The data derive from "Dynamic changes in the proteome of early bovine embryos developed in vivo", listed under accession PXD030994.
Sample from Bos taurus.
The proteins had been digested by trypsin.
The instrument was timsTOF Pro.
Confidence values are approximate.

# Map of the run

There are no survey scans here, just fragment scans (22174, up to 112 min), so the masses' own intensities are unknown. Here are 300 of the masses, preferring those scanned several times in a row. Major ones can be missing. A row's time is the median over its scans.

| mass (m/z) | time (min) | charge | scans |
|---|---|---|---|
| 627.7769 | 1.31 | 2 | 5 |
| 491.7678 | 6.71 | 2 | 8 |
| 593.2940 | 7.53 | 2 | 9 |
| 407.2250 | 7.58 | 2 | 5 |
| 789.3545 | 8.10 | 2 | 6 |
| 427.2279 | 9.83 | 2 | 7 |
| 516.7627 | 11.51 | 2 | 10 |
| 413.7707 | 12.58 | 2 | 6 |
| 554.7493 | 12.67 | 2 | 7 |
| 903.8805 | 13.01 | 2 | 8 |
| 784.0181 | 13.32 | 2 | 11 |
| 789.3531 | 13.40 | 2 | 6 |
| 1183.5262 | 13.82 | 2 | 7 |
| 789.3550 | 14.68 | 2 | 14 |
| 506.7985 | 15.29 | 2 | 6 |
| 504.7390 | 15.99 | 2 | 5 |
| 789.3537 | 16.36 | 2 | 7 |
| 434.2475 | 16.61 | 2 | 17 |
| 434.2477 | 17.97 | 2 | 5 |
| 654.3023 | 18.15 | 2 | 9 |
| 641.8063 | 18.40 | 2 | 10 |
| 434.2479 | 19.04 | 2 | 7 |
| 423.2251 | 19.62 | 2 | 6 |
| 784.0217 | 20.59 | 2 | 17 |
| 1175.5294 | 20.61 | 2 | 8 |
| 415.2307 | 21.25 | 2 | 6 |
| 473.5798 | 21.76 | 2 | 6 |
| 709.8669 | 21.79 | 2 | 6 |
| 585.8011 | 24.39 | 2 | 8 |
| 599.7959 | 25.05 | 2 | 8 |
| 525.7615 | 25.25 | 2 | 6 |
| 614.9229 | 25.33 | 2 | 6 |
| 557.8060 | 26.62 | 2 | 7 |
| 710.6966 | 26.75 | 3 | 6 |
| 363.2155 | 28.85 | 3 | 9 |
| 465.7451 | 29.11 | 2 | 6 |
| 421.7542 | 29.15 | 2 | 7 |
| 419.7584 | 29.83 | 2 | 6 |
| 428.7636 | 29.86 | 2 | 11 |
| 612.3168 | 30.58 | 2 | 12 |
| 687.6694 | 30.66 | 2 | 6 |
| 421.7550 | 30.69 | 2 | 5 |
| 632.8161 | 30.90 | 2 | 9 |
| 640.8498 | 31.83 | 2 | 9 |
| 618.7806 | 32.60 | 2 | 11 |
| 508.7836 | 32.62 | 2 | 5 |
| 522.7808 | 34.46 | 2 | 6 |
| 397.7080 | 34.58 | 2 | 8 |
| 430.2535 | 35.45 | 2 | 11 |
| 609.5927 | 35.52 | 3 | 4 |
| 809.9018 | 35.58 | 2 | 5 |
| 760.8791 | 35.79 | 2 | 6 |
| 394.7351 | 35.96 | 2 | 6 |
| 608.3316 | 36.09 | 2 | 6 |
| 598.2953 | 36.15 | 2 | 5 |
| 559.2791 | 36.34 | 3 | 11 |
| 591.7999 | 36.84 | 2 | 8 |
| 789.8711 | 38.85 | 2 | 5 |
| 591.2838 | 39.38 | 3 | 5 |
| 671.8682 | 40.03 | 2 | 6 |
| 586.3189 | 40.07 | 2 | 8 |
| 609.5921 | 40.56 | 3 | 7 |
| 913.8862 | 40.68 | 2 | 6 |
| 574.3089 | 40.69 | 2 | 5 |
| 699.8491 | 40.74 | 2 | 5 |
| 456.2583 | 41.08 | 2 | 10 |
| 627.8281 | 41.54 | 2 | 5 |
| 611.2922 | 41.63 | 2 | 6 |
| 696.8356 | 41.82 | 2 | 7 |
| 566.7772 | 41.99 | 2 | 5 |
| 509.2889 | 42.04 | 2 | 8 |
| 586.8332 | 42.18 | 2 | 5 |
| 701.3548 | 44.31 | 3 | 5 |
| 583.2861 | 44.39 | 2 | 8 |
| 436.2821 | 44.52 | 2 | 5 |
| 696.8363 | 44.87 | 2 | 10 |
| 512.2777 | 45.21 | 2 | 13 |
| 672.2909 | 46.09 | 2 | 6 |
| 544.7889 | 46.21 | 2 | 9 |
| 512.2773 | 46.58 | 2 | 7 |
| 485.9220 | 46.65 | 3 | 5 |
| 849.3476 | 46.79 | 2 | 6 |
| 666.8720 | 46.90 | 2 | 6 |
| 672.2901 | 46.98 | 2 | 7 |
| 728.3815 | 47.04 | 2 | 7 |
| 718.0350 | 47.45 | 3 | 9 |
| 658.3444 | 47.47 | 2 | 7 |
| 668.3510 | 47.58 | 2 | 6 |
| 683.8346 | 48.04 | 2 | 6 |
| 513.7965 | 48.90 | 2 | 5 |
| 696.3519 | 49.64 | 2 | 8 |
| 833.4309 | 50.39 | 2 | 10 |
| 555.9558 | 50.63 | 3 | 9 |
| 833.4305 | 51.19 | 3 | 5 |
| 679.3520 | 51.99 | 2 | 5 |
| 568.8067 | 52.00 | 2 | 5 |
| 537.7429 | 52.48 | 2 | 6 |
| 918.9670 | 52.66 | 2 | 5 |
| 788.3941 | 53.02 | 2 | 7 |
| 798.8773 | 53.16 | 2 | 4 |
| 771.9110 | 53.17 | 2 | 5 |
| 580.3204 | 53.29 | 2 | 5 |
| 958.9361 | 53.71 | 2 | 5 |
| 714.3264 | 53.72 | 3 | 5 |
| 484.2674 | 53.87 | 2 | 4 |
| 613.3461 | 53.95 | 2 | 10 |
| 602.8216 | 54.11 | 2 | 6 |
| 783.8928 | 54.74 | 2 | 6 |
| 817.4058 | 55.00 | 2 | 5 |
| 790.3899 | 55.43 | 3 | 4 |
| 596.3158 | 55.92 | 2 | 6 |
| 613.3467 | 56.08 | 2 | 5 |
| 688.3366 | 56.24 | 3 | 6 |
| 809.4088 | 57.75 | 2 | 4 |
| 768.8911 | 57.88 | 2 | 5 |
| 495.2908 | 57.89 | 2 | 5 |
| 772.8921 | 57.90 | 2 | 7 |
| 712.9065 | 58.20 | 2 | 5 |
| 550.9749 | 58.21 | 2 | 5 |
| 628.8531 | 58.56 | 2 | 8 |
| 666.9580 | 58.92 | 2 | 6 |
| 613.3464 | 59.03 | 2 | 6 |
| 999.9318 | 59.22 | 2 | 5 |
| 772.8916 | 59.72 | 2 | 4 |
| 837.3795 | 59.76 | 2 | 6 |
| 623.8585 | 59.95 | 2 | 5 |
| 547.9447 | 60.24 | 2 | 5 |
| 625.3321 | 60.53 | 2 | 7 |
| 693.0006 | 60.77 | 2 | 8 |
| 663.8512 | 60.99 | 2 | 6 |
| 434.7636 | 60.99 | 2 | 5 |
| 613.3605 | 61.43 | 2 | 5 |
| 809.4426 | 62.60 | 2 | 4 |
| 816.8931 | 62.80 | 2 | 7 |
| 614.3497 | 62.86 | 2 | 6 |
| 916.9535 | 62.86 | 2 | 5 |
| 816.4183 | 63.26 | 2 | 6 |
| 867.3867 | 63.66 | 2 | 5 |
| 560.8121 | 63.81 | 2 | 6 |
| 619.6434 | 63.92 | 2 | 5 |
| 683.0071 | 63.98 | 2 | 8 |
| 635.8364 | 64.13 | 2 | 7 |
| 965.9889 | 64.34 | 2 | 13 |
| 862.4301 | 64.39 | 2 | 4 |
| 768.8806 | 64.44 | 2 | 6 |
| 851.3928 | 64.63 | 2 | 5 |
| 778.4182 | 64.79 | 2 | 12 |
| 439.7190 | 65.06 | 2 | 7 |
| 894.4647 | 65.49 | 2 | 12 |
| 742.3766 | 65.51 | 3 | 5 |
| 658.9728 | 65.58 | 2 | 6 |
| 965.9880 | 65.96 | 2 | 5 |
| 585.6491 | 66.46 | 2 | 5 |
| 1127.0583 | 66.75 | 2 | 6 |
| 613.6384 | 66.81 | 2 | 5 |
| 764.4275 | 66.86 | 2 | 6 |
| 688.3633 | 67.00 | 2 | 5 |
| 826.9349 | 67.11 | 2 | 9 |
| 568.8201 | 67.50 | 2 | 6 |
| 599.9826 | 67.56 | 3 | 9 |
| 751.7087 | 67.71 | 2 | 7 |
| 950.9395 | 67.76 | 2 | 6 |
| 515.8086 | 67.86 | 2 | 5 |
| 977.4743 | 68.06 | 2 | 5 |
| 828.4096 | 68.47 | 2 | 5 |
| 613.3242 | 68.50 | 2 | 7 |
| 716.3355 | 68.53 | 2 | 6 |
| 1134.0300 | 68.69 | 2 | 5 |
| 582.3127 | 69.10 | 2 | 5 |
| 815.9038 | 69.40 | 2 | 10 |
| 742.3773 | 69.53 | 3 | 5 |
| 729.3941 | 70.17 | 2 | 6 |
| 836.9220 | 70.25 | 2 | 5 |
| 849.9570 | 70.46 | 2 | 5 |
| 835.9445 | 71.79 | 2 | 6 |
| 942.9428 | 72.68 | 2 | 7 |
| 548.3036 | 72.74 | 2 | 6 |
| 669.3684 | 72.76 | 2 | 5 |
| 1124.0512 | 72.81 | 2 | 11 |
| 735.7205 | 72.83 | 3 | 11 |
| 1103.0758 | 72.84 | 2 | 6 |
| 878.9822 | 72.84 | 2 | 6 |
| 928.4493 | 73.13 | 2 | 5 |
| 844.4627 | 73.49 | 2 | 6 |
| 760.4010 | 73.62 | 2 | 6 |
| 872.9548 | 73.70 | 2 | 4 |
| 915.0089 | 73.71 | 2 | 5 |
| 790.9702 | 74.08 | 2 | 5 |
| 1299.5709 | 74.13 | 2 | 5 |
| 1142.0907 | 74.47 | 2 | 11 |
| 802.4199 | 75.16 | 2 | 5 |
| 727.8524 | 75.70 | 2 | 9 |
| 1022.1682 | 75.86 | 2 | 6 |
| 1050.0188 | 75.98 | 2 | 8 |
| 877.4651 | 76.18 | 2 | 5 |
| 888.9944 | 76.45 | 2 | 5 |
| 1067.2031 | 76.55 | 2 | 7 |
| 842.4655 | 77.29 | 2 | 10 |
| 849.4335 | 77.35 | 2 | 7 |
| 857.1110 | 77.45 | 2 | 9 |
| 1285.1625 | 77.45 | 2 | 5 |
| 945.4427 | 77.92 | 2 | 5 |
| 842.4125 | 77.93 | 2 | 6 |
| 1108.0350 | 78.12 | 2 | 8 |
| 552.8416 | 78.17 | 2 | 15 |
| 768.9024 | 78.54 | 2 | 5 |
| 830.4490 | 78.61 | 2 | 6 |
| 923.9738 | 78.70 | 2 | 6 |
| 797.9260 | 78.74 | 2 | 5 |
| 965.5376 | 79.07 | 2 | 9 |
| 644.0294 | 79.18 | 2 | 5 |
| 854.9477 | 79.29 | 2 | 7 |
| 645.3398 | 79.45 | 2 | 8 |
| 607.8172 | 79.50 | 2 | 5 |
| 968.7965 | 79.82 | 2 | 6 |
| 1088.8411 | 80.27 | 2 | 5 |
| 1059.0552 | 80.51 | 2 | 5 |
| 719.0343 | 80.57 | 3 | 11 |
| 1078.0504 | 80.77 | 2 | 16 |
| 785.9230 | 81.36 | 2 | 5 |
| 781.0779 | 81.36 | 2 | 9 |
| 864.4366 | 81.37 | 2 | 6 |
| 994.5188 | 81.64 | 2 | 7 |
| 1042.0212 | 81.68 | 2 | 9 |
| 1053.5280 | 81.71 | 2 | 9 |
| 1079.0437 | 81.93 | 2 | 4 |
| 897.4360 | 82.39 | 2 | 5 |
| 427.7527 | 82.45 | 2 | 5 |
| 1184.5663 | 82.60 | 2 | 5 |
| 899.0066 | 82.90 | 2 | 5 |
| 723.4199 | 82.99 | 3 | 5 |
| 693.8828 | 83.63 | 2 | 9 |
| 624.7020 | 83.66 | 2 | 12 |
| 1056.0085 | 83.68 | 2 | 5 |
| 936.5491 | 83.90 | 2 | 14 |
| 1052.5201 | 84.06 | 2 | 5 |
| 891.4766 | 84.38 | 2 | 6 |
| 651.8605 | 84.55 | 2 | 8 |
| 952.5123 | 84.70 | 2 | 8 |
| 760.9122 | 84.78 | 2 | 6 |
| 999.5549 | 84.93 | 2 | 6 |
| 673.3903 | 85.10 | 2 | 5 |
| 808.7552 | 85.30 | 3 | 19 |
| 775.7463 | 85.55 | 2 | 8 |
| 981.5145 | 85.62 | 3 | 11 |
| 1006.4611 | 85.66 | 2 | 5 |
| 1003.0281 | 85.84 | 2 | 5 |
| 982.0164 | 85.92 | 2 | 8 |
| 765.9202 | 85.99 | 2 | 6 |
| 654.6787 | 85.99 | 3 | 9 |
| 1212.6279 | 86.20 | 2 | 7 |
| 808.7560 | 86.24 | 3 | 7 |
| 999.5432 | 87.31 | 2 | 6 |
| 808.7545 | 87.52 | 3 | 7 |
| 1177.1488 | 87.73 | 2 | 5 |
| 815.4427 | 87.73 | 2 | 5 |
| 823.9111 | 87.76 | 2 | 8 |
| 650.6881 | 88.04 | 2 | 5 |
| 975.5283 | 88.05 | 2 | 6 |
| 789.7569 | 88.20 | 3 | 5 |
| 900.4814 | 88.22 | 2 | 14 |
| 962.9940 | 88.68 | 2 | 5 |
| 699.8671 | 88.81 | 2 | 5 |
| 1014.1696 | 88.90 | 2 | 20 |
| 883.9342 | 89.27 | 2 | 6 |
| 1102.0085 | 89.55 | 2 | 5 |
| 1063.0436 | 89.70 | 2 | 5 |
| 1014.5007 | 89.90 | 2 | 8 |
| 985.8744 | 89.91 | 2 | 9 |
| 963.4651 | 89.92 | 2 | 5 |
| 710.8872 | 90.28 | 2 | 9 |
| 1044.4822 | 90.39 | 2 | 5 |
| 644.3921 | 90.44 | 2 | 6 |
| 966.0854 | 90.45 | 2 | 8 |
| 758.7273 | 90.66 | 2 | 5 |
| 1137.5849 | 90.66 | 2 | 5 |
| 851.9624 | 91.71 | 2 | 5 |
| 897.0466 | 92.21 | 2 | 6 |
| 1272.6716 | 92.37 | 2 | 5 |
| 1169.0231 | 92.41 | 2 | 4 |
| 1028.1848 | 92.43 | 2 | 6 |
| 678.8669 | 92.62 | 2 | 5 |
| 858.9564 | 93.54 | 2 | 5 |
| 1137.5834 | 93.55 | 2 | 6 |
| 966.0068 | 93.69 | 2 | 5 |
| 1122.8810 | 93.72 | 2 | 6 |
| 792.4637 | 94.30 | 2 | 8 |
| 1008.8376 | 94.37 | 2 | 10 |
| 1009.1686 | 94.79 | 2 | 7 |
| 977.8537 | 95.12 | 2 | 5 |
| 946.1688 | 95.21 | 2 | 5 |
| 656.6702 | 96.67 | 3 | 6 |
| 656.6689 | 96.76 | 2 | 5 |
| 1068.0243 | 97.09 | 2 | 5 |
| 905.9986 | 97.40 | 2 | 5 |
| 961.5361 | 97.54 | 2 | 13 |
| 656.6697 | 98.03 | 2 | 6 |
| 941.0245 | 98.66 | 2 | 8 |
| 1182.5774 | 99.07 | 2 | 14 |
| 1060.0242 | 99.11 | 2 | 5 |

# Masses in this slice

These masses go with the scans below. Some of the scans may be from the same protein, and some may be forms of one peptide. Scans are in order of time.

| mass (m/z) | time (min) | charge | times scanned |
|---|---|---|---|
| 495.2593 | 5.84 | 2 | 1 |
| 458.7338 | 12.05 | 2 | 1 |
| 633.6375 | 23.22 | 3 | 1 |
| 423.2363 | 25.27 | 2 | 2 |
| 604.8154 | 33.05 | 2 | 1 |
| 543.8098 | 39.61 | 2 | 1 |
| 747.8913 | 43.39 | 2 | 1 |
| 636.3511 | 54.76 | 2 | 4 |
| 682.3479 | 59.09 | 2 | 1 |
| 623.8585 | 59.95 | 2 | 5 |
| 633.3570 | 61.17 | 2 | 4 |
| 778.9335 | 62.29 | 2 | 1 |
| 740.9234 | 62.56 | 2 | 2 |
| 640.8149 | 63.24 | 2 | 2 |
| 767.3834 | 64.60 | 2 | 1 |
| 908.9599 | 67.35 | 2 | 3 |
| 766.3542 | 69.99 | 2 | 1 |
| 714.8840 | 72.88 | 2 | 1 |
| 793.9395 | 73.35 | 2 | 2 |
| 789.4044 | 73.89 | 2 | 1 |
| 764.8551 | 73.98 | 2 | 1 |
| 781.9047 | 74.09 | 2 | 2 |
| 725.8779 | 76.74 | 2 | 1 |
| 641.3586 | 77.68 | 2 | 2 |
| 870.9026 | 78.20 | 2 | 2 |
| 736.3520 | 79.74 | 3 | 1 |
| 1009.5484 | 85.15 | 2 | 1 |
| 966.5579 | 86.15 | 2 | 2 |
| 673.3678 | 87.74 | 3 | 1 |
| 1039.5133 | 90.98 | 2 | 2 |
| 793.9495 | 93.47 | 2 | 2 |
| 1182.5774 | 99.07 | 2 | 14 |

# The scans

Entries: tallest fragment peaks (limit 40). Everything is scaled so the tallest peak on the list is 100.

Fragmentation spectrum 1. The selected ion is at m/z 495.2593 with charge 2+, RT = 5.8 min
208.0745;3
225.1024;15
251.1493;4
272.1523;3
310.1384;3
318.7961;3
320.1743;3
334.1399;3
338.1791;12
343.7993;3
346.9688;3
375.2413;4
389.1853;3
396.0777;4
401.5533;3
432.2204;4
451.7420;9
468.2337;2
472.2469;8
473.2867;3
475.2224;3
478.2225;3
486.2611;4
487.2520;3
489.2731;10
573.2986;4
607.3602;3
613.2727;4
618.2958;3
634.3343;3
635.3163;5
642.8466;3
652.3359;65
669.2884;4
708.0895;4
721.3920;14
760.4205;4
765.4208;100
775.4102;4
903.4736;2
Proposed peptides: {"SHLYNTVR": "high, 99%"}
Ion assignments: 251.1493 is int. HL, 338.1791 is b3, 451.7420 is y7²⁺, 472.2469 is y4-NH3, 478.2225 is int. YNTV, 489.2731 is y4, 635.3163 is y5-NH3, 652.3359 is y5, 765.4208 is y6

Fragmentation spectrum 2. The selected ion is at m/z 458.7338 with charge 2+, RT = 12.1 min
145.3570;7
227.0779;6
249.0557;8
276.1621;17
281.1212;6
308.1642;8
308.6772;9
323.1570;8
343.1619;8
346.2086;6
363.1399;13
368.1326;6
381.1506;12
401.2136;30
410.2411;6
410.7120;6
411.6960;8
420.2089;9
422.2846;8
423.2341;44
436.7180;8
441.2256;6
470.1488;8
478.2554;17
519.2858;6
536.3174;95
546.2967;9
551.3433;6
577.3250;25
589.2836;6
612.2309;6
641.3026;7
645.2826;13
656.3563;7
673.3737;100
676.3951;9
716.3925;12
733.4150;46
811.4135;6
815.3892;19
Proposed peptides: {"DQHLFTR": "high, 99%"}
Ion assignments: 276.1621 is y2, 363.1399 is b3-H2O, 381.1506 is b3, 423.2341 is y3, 519.2858 is y4-NH3, 536.3174 is y4, 641.3026 is b5, 673.3737 is y5

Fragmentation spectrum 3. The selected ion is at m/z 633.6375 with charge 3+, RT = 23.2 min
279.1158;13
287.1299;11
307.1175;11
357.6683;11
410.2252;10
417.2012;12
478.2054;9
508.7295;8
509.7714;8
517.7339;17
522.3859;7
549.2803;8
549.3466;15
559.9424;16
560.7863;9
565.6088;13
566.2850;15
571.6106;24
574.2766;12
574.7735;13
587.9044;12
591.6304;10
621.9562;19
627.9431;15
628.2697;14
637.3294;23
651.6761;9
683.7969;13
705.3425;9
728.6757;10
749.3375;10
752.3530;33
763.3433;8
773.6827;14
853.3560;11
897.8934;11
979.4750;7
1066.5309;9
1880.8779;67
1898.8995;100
Proposed peptides: {"EGHTAVHTSNLDYAVER": "fairly high, 90%"}
Ion assignments: 287.1299 is y2-NH3, 357.6683 is b7-H2O²⁺, 417.2012 is b8²⁺, 478.2054 is b5-H2O, 508.7295 is b10-H2O²⁺, 517.7339 is b10²⁺, 571.6106 is y15³⁺, 574.2766 is b11²⁺, 574.7735 is b11²⁺ M+1, 637.3294 is y5, 752.3530 is y6, 979.4750 is y8, 1066.5309 is y9, 1898.8995 is prec

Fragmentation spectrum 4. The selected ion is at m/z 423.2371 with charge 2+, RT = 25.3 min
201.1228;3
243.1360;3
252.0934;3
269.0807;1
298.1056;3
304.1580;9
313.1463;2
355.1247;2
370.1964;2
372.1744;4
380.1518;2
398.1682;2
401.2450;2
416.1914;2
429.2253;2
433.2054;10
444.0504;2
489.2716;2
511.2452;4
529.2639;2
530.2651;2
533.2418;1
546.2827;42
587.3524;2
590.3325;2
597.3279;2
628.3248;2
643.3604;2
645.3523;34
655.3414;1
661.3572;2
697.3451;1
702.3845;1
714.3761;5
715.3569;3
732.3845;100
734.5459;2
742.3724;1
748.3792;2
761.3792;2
Proposed peptides: {"ISVLEER": "high, 99%"}
Ion assignments: 201.1228 is b2, 304.1580 is y2, 372.1744 is int. LEE, 433.2054 is y3, 529.2639 is y4-NH3, 546.2827 is y4, 628.3248 is y5-NH3, 645.3523 is y5, 714.3761 is y6-H2O, 715.3569 is y6-NH3, 732.3845 is y6

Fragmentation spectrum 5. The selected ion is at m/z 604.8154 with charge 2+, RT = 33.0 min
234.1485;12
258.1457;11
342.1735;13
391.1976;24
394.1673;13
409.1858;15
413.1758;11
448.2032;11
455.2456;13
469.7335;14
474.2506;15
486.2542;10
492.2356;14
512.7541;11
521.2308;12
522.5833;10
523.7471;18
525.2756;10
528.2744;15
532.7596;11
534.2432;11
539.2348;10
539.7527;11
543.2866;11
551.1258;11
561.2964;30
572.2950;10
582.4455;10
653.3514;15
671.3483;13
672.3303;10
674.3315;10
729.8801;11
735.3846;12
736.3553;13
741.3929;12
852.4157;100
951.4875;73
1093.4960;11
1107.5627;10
Proposed peptides: {"TGVVYQIEGSR": "fairly high, 90%"}
Ion assignments: 258.1457 is b3, 391.1976 is int. VYQ, 543.2866 is y5-H2O, 561.2964 is y5, 671.3483 is y6-H2O, 672.3303 is y6-NH3, 852.4157 is y7, 951.4875 is y8, 1107.5627 is y10

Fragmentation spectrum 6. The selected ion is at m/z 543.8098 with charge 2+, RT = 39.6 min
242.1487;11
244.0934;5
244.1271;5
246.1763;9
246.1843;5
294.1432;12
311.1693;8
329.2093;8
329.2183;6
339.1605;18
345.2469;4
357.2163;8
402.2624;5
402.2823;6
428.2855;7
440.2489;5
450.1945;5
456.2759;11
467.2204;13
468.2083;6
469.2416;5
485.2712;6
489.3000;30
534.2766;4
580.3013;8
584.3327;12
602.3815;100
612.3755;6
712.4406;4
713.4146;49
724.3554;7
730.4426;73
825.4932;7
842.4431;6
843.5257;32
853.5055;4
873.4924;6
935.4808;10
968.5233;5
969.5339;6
Proposed peptides: {"ENLQLSGVVK": "high, 99%"}
Ion assignments: 242.1487 is int. LQ, 244.0934 is b2, 244.1271 is int. SGV, 246.1843 is y2, 339.1605 is b3-H2O, 345.2469 is y3, 357.2163 is y7-NH3²⁺, 467.2204 is b4-H2O, 468.2083 is b4-NH3, 489.3000 is y5, 580.3013 is b5-H2O, 602.3815 is y6, 712.4406 is y7-H2O, 713.4146 is y7-NH3, 724.3554 is b7-H2O, 730.4426 is y7, 843.5257 is y8

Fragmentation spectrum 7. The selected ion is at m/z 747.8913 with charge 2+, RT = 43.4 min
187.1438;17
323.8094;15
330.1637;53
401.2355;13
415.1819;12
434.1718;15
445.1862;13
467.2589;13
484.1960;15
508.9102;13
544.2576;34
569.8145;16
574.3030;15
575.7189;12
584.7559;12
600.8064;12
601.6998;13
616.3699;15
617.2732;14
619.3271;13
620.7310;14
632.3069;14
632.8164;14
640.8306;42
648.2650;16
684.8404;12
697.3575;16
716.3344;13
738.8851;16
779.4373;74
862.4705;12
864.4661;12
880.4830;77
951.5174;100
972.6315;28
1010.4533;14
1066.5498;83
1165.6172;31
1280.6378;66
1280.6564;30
Proposed peptides: {"TLDVDATYEIAKR": "high, 99%"}
Ion assignments: 187.1438 is a2, 330.1637 is b3, 467.2589 is y8-H2O²⁺, 544.2576 is b5, 574.3030 is y10-H2O²⁺, 616.3699 is y5, 632.3069 is y11-NH3²⁺, 640.8306 is y11²⁺, 697.3575 is y12²⁺, 716.3344 is b7, 738.8851 is prec-H2O²⁺, 779.4373 is y6, 862.4705 is y7-H2O, 880.4830 is y7, 951.5174 is y8, 1066.5498 is y9, 1165.6172 is y10, 1280.6564 is y11

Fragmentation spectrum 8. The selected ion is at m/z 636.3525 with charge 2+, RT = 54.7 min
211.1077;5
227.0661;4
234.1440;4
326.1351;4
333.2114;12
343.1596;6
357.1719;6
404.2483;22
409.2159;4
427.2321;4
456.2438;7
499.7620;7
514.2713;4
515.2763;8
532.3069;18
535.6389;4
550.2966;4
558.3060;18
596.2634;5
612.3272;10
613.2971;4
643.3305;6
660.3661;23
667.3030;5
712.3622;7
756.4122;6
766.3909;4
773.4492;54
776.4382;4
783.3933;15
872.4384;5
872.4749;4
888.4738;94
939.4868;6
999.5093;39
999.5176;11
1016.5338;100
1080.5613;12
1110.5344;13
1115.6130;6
Proposed peptides: {"GVVQDLQQAVSK": "high, 99%"}
Ion assignments: 234.1440 is y2, 333.2114 is y3, 343.1596 is int. VQD, 404.2483 is y4, 456.2438 is int. VQDL, 499.7620 is y9-H2O²⁺, 515.2763 is y5-NH3, 532.3069 is y5, 558.3060 is y10²⁺, 612.3272 is b6, 660.3661 is y6, 773.4492 is y7, 888.4738 is y8, 939.4868 is b9, 999.5093 is y9-NH3, 1016.5338 is y9, 1115.6130 is y10

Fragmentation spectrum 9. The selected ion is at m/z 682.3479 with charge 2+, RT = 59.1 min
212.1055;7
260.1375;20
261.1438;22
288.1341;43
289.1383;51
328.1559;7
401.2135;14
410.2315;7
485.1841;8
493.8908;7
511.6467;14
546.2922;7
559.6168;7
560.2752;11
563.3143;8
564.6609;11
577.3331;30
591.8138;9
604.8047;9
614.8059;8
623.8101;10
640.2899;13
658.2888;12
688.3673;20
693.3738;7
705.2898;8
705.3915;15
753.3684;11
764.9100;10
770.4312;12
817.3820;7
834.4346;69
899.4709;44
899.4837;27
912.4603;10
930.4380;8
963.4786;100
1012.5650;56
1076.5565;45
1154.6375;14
Proposed peptides: {"TWLEEQGM[+15.9949]ILK": "high, 99%"}
Ion assignments: 260.1375 is a2, 288.1341 is b2, 401.2135 is b3, 577.3331 is y5, 688.3673 is y6-NH3, 705.3915 is y6, 770.4312 is y7-CH4SO, 834.4346 is y7, 899.4709 is y8-CH4SO, 963.4786 is y8, 1012.5650 is y9-CH4SO, 1076.5565 is y9

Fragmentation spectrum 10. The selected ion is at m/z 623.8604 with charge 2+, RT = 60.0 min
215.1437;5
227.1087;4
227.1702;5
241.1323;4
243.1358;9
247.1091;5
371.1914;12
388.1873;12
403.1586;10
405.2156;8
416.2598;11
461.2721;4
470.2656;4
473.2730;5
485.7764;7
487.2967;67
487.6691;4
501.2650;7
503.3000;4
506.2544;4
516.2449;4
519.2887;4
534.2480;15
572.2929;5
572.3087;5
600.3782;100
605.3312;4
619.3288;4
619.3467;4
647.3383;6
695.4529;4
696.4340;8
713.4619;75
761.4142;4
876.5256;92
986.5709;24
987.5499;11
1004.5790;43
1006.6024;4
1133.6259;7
Proposed peptides: {"LEQYLLAIQR": "high, 99%"}
Ion assignments: 243.1358 is b2, 371.1914 is b3, 416.2598 is y3, 461.2721 is int. YLLA, 470.2656 is y4-NH3, 487.2967 is y4, 516.2449 is b4-H2O, 534.2480 is b4, 600.3782 is y5, 619.3467 is a5, 647.3383 is b5, 696.4340 is y6-NH3, 713.4619 is y6, 876.5256 is y7, 987.5499 is y8-NH3, 1004.5790 is y8, 1133.6259 is y9

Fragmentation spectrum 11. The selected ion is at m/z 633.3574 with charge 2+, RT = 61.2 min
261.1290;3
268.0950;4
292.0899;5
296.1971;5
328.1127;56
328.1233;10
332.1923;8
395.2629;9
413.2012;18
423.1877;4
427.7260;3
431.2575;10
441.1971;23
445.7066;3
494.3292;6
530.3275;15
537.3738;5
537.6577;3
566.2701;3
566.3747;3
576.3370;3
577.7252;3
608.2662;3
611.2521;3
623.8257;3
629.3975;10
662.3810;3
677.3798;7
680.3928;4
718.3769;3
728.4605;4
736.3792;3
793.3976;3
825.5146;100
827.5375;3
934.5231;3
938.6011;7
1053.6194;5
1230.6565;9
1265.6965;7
Proposed peptides: {"DPDLPVVVVANK": "high, 99%"}
Ion assignments: 296.1971 is int. PVV, 328.1127 is b3, 332.1923 is y3, 395.2629 is int. PVVV, 413.2012 is a4, 423.1877 is b4-H2O, 431.2575 is y4, 441.1971 is b4, 494.3292 is int. PVVVV, 530.3275 is y5, 629.3975 is y6, 718.3769 is b7-H2O, 728.4605 is y7, 736.3792 is b7, 825.5146 is y8, 934.5231 is b9, 938.6011 is y9, 1053.6194 is y10, 1265.6965 is prec

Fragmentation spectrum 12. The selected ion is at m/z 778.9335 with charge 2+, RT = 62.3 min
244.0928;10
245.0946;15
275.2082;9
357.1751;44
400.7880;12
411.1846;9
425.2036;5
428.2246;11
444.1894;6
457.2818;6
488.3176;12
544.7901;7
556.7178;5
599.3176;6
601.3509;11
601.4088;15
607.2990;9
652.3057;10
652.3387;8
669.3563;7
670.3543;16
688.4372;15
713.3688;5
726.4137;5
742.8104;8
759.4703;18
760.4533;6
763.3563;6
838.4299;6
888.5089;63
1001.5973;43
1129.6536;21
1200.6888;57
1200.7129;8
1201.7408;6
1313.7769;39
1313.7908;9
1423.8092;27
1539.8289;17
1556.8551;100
Proposed peptides: {"DQIAQLEASLAAAKK": "high, 99%"}
Ion assignments: 244.0928 is b2, 275.2082 is y2, 357.1751 is b3, 411.1846 is b4-NH3, 488.3176 is y5, 601.4088 is y6, 669.3563 is b6, 688.4372 is y7, 759.4703 is y8, 888.5089 is y9, 1001.5973 is y10, 1129.6536 is y11, 1200.6888 is y12, 1313.7769 is y13, 1423.8092 is y14-H2O, 1556.8551 is prec

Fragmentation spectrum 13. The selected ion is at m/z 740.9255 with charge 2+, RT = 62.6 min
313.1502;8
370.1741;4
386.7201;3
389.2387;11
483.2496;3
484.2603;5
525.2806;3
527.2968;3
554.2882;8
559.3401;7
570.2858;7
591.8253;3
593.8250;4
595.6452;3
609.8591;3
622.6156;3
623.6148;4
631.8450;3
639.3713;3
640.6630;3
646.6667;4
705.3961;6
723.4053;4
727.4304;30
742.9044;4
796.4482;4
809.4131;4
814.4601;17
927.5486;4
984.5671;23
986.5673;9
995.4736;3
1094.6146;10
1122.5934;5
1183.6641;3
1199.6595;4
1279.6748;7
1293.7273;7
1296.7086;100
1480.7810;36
Proposed peptides: {"ALPSQGLSPAAVLEK": "fairly high, 90%"}
Ion assignments: 313.1502 is int. PSQ, 389.2387 is y3, 483.2496 is int. PSQGL, 554.2882 is b6, 559.3401 is y5, 570.2858 is int. PSQGLS, 591.8253 is y12-NH3²⁺, 705.3961 is y14²⁺, 727.4304 is y7, 796.4482 is y8-H2O, 814.4601 is y8, 927.5486 is y9, 984.5671 is y10, 1094.6146 is y11-H2O, 1199.6595 is y12, 1279.6748 is y13-NH3, 1296.7086 is y13

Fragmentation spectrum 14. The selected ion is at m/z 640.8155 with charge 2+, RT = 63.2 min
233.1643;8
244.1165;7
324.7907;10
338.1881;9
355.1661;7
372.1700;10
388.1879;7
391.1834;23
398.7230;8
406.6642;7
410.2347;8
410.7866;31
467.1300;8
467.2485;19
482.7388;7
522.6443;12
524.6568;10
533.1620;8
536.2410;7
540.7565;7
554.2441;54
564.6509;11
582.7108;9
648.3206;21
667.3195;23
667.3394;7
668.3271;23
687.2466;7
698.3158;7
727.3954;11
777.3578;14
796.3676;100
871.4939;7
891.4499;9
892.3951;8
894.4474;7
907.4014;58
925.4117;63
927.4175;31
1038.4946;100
Proposed peptides: {"ELLEELYEDK": "high, 99%"}
Ion assignments: 391.1834 is y3, 467.2485 is b4-H2O, 536.2410 is y4-H2O, 554.2441 is y4, 667.3394 is y5, 727.3954 is b6, 796.3676 is y6, 907.4014 is y7-H2O, 925.4117 is y7, 1038.4946 is y8

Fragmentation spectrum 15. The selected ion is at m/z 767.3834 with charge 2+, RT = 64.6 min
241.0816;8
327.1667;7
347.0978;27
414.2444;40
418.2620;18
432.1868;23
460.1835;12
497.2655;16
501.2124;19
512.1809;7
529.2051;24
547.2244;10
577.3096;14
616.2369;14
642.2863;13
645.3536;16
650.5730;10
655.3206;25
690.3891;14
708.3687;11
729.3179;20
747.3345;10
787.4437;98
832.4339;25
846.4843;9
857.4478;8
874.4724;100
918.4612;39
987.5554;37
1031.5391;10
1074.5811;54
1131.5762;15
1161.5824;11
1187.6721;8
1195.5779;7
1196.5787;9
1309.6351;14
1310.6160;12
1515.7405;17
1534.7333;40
Proposed peptides: {"C[+57.0215]ADLSLSPIYPAAR": "high, 99%"}
Ion assignments: 347.0978 is b3, 414.2444 is y4, 432.1868 is a4, 460.1835 is b4, 529.2051 is b5-H2O, 577.3096 is y5, 642.2863 is b6-H2O, 690.3891 is y6, 729.3179 is b7-H2O, 747.3345 is b7, 787.4437 is y7, 857.4478 is y8-NH3, 874.4724 is y8, 987.5554 is y9, 1074.5811 is y10, 1187.6721 is y11

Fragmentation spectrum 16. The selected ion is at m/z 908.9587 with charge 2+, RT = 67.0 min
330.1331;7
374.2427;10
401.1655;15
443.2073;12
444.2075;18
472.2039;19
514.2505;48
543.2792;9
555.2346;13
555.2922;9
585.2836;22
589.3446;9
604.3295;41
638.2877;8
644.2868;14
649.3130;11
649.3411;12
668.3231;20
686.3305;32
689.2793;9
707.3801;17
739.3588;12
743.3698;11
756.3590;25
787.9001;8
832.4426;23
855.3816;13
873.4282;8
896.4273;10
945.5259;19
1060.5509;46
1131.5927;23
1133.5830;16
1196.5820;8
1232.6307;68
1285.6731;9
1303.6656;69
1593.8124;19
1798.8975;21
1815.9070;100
Proposed peptides: {"ALEEAATADLDITEINK": "high, 99%"}
Ion assignments: 374.2427 is y3, 401.1655 is int. EEAA, 443.2073 is b4, 514.2505 is b5, 585.2836 is b6, 604.3295 is y5, 668.3231 is b7-H2O, 686.3305 is b7, 739.3588 is b8-H2O, 743.3698 is y14-H2O²⁺, 832.4426 is y7, 873.4282 is y16²⁺, 945.5259 is y8, 1060.5509 is y9, 1131.5927 is y10, 1232.6307 is y11, 1285.6731 is y12-H2O, 1303.6656 is y12

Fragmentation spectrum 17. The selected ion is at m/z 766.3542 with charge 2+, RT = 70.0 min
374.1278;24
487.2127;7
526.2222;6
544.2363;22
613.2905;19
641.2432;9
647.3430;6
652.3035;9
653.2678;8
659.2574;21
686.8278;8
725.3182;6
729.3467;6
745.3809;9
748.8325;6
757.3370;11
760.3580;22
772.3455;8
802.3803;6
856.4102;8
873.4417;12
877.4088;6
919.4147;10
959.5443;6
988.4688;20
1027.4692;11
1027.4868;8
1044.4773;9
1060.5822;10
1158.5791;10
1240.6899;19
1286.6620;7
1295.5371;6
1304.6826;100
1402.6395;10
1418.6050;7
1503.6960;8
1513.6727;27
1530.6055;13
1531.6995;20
Proposed peptides: no peptide assigned

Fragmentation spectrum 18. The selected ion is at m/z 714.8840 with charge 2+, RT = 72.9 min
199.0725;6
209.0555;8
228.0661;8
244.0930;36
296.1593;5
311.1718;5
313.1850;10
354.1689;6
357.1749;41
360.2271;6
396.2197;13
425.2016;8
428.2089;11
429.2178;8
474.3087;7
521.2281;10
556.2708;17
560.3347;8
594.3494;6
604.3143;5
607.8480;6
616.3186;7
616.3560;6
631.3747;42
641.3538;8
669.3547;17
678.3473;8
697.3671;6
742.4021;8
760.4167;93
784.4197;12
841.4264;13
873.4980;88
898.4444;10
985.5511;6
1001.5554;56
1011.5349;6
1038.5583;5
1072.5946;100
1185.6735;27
Relative to scan 12, this peptide measures about 128.10 Da lighter. Shared peaks include that scan's b2, b3 and b6. Shifted by that mass: that scan's y5 to 360.2271 (y4 here), y7 to 560.3347 (y6 here), y8 to 631.3747 (y7 here), y9 to 760.4167 (y8 here), y10 to 873.4980 (y9 here).
Proposed peptides: {"DQIAQLEASLAAAK": "high, 99%"}
Ion assignments: 244.0930 is b2, 313.1850 is int. QIA, 357.1749 is b3, 360.2271 is y4, 428.2089 is b4, 556.2708 is b5, 560.3347 is y6, 631.3747 is y7, 669.3547 is b6, 742.4021 is y8-H2O, 760.4167 is y8, 873.4980 is y9, 1001.5554 is y10, 1072.5946 is y11, 1185.6735 is y12

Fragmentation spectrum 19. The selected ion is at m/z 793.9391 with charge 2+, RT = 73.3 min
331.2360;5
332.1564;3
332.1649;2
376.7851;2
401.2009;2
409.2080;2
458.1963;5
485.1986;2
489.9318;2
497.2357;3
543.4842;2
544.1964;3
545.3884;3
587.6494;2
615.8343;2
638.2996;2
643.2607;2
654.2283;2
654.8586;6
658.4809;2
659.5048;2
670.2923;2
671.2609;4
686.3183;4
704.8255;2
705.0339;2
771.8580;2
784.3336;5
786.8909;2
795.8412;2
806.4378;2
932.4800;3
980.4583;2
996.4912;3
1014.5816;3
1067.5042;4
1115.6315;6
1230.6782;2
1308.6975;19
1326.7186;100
Proposed peptides: {"FIPNTDDQIIVALK": "fairly high, 90%"}
Ion assignments: 331.2360 is y3, 654.8586 is y12-H2O²⁺, 671.2609 is int. PNTDDQ, 1014.5816 is y9, 1115.6315 is y10, 1308.6975 is y12-H2O, 1326.7186 is y12

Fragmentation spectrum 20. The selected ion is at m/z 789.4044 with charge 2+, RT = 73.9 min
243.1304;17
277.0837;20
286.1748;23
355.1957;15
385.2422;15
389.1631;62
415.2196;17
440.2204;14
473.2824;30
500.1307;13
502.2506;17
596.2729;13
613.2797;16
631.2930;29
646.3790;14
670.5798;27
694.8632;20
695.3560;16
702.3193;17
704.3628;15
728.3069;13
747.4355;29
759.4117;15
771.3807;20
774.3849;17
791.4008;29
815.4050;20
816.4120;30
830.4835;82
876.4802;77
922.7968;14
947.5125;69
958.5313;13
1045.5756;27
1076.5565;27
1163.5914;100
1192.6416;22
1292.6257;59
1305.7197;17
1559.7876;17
Proposed peptides: {"TALESEAETWSLLK": "fairly high, 90%"}
Ion assignments: 286.1748 is b3, 415.2196 is b4, 502.2506 is b5, 613.2797 is b6-H2O, 631.2930 is b6, 702.3193 is b7, 747.4355 is y6, 876.4802 is y7, 947.5125 is y8, 1076.5565 is y9, 1163.5914 is y10, 1292.6257 is y11

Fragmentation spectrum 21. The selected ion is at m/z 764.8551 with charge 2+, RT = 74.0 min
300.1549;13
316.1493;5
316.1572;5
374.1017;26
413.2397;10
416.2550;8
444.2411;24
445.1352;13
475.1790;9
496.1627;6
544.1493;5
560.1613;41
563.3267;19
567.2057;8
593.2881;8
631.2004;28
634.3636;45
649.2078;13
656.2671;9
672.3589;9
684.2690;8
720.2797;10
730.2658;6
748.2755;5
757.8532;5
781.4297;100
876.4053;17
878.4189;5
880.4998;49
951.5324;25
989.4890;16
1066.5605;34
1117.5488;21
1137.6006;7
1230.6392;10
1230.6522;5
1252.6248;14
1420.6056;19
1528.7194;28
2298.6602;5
Proposed peptides: {"EM[+15.9949]DADAVFAFQLR": "high, 99%"}
Ion assignments: 374.1017 is b3-H2O, 416.2550 is y3, 445.1352 is b4-H2O, 560.1613 is b5-H2O, 563.3267 is y4, 631.2004 is b6-H2O, 634.3636 is y5, 649.2078 is b6, 720.2797 is a7, 730.2658 is b7-H2O, 748.2755 is b7, 781.4297 is y6, 880.4998 is y7, 951.5324 is y8, 1066.5605 is y9, 1137.6006 is y10, 1252.6248 is y11
Probable second peptide in the scan: DLAIQLGM[+15.9949]LDPAEK (2+, m/z 765.39): 300.1549 is b3, 413.2397 is b4, 444.2411 is y4, 876.4053 is y8, 989.4890 is y9, 1117.5488 is y10, 1230.6392 is y11

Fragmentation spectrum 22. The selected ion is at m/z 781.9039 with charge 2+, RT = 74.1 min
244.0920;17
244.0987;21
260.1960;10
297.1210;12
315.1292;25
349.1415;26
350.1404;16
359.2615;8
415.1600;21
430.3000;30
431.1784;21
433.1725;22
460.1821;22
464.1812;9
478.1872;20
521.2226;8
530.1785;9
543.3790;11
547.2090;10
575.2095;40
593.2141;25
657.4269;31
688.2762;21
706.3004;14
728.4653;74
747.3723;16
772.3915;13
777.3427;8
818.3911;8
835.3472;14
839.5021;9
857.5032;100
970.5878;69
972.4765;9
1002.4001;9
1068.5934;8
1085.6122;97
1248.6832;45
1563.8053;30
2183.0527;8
Proposed peptides: {"ENAYDLEANLAVLK": "high, 99%"}
Ion assignments: 244.0920 is b2, 260.1960 is y2, 297.1210 is b3-H2O, 315.1292 is b3, 359.2615 is y3, 430.3000 is y4, 460.1821 is b4-H2O, 478.1872 is b4, 521.2226 is int. YDLE, 543.3790 is y5, 575.2095 is b5-H2O, 593.2141 is b5, 657.4269 is y6, 706.3004 is b6, 728.4653 is y7, 835.3472 is b7, 839.5021 is y8-H2O, 857.5032 is y8, 970.5878 is y9, 1002.4001 is b9-H2O, 1068.5934 is y10-NH3, 1085.6122 is y10, 1248.6832 is y11

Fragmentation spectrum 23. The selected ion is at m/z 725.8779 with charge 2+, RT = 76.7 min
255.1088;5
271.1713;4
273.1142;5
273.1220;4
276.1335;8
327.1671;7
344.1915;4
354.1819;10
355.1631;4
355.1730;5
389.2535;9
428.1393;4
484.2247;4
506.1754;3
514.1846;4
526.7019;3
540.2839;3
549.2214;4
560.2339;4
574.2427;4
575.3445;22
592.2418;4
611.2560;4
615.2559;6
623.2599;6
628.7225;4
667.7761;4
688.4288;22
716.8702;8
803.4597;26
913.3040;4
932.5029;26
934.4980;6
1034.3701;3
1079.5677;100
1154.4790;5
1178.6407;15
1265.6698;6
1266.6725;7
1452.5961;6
Proposed peptides: {"ANSVFEDLSVTLR": "high, 99%"}
Ion assignments: 255.1088 is b3-H2O, 271.1713 is y2-NH3, 273.1220 is b3, 354.1819 is b4-H2O, 355.1631 is b4-NH3, 389.2535 is y3, 540.2839 is y9²⁺, 575.3445 is y5, 688.4288 is y6, 716.8702 is prec-H2O²⁺, 803.4597 is y7, 932.5029 is y8, 1079.5677 is y9, 1178.6407 is y10, 1265.6698 is y11, 1266.6725 is y11 M+1

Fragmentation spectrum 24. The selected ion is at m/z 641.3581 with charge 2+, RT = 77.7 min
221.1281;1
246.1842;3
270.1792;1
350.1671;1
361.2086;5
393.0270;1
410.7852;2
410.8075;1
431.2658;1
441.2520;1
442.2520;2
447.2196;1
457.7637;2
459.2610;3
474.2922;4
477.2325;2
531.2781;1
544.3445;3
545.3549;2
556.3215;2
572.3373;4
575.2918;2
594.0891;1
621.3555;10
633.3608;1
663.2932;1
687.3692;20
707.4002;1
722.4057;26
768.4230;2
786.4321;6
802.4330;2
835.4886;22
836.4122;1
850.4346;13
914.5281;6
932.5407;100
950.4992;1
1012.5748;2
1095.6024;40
Proposed peptides: {"SVYPLTFIDVK": "high, 99%"}
Ion assignments: 246.1842 is y2, 350.1671 is b3, 361.2086 is y3, 447.2196 is b4, 457.7637 is y8-H2O²⁺, 459.2610 is int. PLTF, 474.2922 is y4, 477.2325 is int. TFID, 572.3373 is int. PLTFI, 621.3555 is y5, 687.3692 is int. PLTFID, 722.4057 is y6, 835.4886 is y7, 914.5281 is y8-H2O, 932.5407 is y8, 1095.6024 is y9

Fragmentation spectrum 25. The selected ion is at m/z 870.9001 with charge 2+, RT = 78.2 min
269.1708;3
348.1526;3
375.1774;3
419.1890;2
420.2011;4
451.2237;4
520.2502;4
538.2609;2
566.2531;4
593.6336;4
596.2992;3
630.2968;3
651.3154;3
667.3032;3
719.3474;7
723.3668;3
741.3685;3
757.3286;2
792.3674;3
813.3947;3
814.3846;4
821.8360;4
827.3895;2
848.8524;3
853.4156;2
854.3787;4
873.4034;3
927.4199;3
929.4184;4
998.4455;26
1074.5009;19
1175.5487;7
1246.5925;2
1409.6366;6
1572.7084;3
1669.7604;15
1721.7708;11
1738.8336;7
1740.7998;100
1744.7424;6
Proposed peptides: {"APYSFTFNSQFEFR": "high, 99%"}
Ion assignments: 348.1526 is int. PYS, 419.1890 is b4, 451.2237 is y3, 538.2609 is a5, 566.2531 is b5, 667.3032 is b6, 813.3947 is y6, 814.3846 is b7, 927.4199 is y7, 1074.5009 is y8, 1175.5487 is y9, 1409.6366 is y11, 1572.7084 is y12, 1669.7604 is y13, 1740.7998 is prec

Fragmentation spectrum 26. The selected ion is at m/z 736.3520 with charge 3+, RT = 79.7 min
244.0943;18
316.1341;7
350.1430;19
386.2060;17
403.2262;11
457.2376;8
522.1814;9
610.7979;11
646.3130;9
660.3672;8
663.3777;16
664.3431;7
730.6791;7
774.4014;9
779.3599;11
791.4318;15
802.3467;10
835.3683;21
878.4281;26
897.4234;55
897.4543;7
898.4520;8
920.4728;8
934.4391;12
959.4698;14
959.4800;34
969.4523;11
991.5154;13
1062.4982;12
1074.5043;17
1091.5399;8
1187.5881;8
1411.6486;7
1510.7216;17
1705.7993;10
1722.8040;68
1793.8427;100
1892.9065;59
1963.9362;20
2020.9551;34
Proposed peptides: {"ADGAVAPDHWLDPSDVWEVK": "high, 99%"}
Ion assignments: 244.0943 is b3, 350.1430 is int. PDH, 660.3672 is y5, 730.6791 is prec-NH3³⁺, 897.4234 is y15²⁺, 959.4800 is y8, 1074.5043 is y9, 1187.5881 is y10, 1510.7216 is y12, 1722.8040 is y14, 1793.8427 is y15, 1892.9065 is y16, 1963.9362 is y17, 2020.9551 is y18

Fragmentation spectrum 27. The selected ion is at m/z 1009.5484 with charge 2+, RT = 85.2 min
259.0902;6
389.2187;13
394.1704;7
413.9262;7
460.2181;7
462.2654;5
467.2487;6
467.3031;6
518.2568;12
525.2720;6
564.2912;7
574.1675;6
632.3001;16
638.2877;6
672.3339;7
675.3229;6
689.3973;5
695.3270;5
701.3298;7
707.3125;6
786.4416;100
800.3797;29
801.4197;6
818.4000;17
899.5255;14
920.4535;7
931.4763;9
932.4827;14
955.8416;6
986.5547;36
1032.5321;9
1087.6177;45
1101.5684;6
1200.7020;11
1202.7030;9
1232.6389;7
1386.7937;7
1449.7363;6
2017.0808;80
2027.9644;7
Proposed peptides: {"LFQENSVLTSLPLNSLSR": "high, 99%"}
Ion assignments: 389.2187 is b3, 462.2654 is y4, 518.2568 is b4, 632.3001 is b5, 689.3973 is y6, 701.3298 is b6-H2O, 786.4416 is y7, 800.3797 is b7-H2O, 818.4000 is b7, 899.5255 is y8, 931.4763 is b8, 986.5547 is y9, 1032.5321 is b9, 1087.6177 is y10, 1101.5684 is b10-H2O, 1200.7020 is y11, 1232.6389 is b11, 1386.7937 is y13

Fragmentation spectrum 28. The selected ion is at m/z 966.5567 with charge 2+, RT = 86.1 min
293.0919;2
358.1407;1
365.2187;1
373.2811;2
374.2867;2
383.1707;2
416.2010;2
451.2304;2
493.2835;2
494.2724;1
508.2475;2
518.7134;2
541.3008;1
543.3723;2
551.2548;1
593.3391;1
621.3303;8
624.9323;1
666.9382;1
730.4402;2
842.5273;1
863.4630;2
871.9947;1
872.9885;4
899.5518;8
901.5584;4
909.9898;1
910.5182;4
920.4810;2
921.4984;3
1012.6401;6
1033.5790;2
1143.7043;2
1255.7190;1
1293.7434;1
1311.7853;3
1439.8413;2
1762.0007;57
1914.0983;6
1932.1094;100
Proposed peptides: {"LGPPQQGLELGIGEGILLK": "fairly high, 90%"}
Ion assignments: 365.2187 is b4, 373.2811 is y3, 451.2304 is int. PPQQ, 493.2835 is b5, 508.2475 is int. PPQQG, 593.3391 is a6, 621.3303 is b6, 842.5273 is y8, 872.9885 is y17-NH3²⁺, 899.5518 is y9, 920.4810 is b9, 1012.6401 is y10, 1033.5790 is b10, 1311.7853 is y13, 1439.8413 is y14, 1762.0007 is y17, 1932.1094 is prec

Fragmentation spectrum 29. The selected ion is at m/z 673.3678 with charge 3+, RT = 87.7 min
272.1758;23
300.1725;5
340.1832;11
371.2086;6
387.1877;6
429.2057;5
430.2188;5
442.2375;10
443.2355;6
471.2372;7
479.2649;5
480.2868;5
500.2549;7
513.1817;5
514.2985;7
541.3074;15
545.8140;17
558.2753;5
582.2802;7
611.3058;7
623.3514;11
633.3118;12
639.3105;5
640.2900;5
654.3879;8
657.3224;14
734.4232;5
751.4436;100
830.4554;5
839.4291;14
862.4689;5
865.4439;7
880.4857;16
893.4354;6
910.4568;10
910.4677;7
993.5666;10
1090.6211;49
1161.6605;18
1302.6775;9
Proposed peptides: {"WIEIDVTAPLEPLVASHK": "high, 99%"}
Ion assignments: 272.1758 is a2, 300.1725 is b2, 340.1832 is int. PLE, 387.1877 is int. DVTA, 442.2375 is y4, 541.3074 is y5, 545.8140 is y10²⁺, 639.3105 is b5-H2O, 654.3879 is y6, 657.3224 is b5, 734.4232 is y7-NH3, 751.4436 is y7, 839.4291 is b7-H2O, 862.4689 is y8-H2O, 880.4857 is y8, 910.4677 is b8-H2O, 993.5666 is y9, 1090.6211 is y10, 1161.6605 is y11

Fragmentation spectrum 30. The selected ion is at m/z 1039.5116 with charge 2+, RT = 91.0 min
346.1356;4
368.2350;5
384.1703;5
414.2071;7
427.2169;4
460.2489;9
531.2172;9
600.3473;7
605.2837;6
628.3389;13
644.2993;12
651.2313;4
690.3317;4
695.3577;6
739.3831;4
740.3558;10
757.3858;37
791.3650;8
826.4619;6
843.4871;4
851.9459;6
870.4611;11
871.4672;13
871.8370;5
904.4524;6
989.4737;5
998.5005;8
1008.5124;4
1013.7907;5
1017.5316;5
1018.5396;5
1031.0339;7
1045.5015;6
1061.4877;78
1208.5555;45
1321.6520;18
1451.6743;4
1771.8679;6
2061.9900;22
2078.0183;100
Proposed peptides: {"ILTNWEIFPLDM[+15.9949]EDAVR": "fairly high, 90%"}
Ion assignments: 460.2489 is y4, 531.2172 is int. TNWE, 600.3473 is a5, 628.3389 is b5, 739.3831 is b6-H2O, 740.3558 is b6-NH3, 757.3858 is b6, 870.4611 is b7, 1017.5316 is b8, 1018.5396 is b8 M+1, 1061.4877 is y9, 1208.5555 is y10, 1321.6520 is y11, 2078.0183 is prec

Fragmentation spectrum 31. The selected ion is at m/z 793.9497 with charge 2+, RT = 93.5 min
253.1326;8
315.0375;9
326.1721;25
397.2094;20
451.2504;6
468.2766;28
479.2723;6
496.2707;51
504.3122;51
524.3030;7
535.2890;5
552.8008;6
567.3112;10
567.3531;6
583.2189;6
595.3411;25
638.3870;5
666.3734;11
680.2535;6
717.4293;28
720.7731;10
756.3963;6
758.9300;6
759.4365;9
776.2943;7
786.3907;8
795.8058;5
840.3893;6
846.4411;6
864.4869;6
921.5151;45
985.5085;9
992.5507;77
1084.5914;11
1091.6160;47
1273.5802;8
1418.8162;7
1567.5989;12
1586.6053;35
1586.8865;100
Proposed peptides: {"APLDVVAGFNVPLFK": "high, 99%"}
Ion assignments: 397.2094 is b4, 468.2766 is a5, 496.2707 is b5, 504.3122 is y4, 524.3030 is int. PLDVV, 595.3411 is b6, 638.3870 is a7, 666.3734 is b7, 717.4293 is y6, 864.4869 is y7, 921.5151 is y8, 992.5507 is y9, 1091.6160 is y10, 1418.8162 is y13, 1586.8865 is prec

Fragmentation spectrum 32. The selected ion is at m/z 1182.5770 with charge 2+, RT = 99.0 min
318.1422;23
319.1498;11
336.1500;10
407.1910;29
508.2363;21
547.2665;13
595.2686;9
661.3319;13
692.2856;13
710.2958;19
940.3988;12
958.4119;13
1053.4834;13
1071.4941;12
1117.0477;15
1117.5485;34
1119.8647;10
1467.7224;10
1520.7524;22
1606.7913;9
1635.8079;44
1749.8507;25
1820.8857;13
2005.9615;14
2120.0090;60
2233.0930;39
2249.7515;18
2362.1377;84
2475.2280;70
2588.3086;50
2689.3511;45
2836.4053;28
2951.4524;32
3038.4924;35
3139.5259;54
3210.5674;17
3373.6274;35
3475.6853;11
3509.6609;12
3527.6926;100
Proposed peptides: no confident match

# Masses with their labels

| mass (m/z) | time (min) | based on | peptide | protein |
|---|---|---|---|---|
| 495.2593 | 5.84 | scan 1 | SHLYNTVR | GDF9 |
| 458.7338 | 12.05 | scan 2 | DQHLFTR | SPG7 |
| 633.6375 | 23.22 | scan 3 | EGHTAVHTSNLDYAVER | SPG7 |
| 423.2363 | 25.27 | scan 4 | ISVLEER | Ladinin-1 (A0AAA9RYM6) |
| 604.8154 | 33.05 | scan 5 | TGVVYQIEGSR | CANT1 |
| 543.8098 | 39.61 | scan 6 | ENLQLSGVVK | Ladinin-1 (A0AAA9RYM6) |
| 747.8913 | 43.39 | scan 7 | TLDVDATYEIAKR | LIG1 |
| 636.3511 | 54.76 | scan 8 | GVVQDLQQAVSK | EEF1D |
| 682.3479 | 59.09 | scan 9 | TWLEEQGM[+15.9949]ILK | LIG1 |
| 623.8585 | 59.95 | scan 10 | LEQYLLAIQR | Ladinin-1 (A0AAA9RYM6) |
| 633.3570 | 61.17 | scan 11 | DPDLPVVVVANK | ARL10 |
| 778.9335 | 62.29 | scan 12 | DQIAQLEASLAAAKK | LMNB1 |
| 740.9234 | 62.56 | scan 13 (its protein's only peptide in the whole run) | ALPSQGLSPAAVLEK | SGPL1 (rests on one peptide) |
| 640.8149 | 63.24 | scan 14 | ELLEELYEDK | KIF20A |
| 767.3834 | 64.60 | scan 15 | C[+57.0215]ADLSLSPIYPAAR | LIG1 |
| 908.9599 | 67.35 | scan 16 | ALEEAATADLDITEINK | CDCA8 |
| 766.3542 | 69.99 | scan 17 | unlabelled | - |
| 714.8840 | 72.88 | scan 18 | DQIAQLEASLAAAK | LMNB1 |
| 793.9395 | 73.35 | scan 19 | FIPNTDDQIIVALK | CANT1 |
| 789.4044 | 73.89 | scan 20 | TALESEAETWSLLK | GDF9 |
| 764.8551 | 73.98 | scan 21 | EM[+15.9949]DADAVFAFQLR | PAPSS2 |
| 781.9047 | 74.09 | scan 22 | ENAYDLEANLAVLK | EIF3K |
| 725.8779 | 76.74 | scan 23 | ANSVFEDLSVTLR | ATP6AP2 |
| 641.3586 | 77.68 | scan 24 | SVYPLTFIDVK | GLB1 |
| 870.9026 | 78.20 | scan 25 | APYSFTFNSQFEFR | GDF9 |
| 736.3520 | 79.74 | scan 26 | ADGAVAPDHWLDPSDVWEVK | LIG1 |
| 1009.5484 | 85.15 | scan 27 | LFQENSVLTSLPLNSLSR | ATP6AP2 |
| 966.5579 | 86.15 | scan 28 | LGPPQQGLELGIGEGILLK | LIG1 |
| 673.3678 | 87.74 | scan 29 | WIEIDVTAPLEPLVASHK | GDF9 |
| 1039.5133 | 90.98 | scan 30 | ILTNWEIFPLDM[+15.9949]EDAVR | GLB1 |
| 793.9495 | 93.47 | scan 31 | APLDVVAGFNVPLFK | BPIFB1 |
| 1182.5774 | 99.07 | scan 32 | unlabelled | - |

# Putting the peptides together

- Scans 1, 20, 25 and 29: 4 peptides of Growth/differentiation factor 9 (GDF9, Q9GK68). These scans cover residues 38-51, 108-115, 193-206 and 211-228 of its 453 residues.
- Scans 2 and 3: 2 peptides of Mitochondrial inner membrane m-AAA protease component paraplegin (SPG7, A0AAA9SJL3). These scans cover residues 535-551 and 613-619 of its 843 residues.
- Scans 4, 6 and 10: 3 peptides of Ladinin-1 (A0AAA9RYM6). These scans cover residues 85-91, 251-260 and 306-315 of its 358 residues.
- Scans 5 and 19: 2 peptides of Soluble calcium-activated nucleotidase 1 (CANT1, A0A3Q1M2J3). These scans cover residues 240-250 and 405-418 of its 457 residues.
- Scans 7, 9, 15, 26 and 28: 5 peptides of DNA ligase (LIG1, A0A3S5ZPU0). These scans cover residues 487-505, 643-653, 875-887 and 975-1008 of its 1068 residues.
- Scans 12 and 18: 2 peptides of Lamin-B1 (LMNB1, A0AAA9TNY2). These scans cover residues 168-182 of its 607 residues.
- Scans 23 and 27: 2 peptides of Renin receptor (ATP6AP2, P81134). These scans cover residues 141-153 and 159-176 of its 351 residues.
- Scans 24 and 30: 2 peptides of Beta-galactosidase (GLB1, Q58D55). These scans cover residues 399-409 and 504-520 of its 653 residues.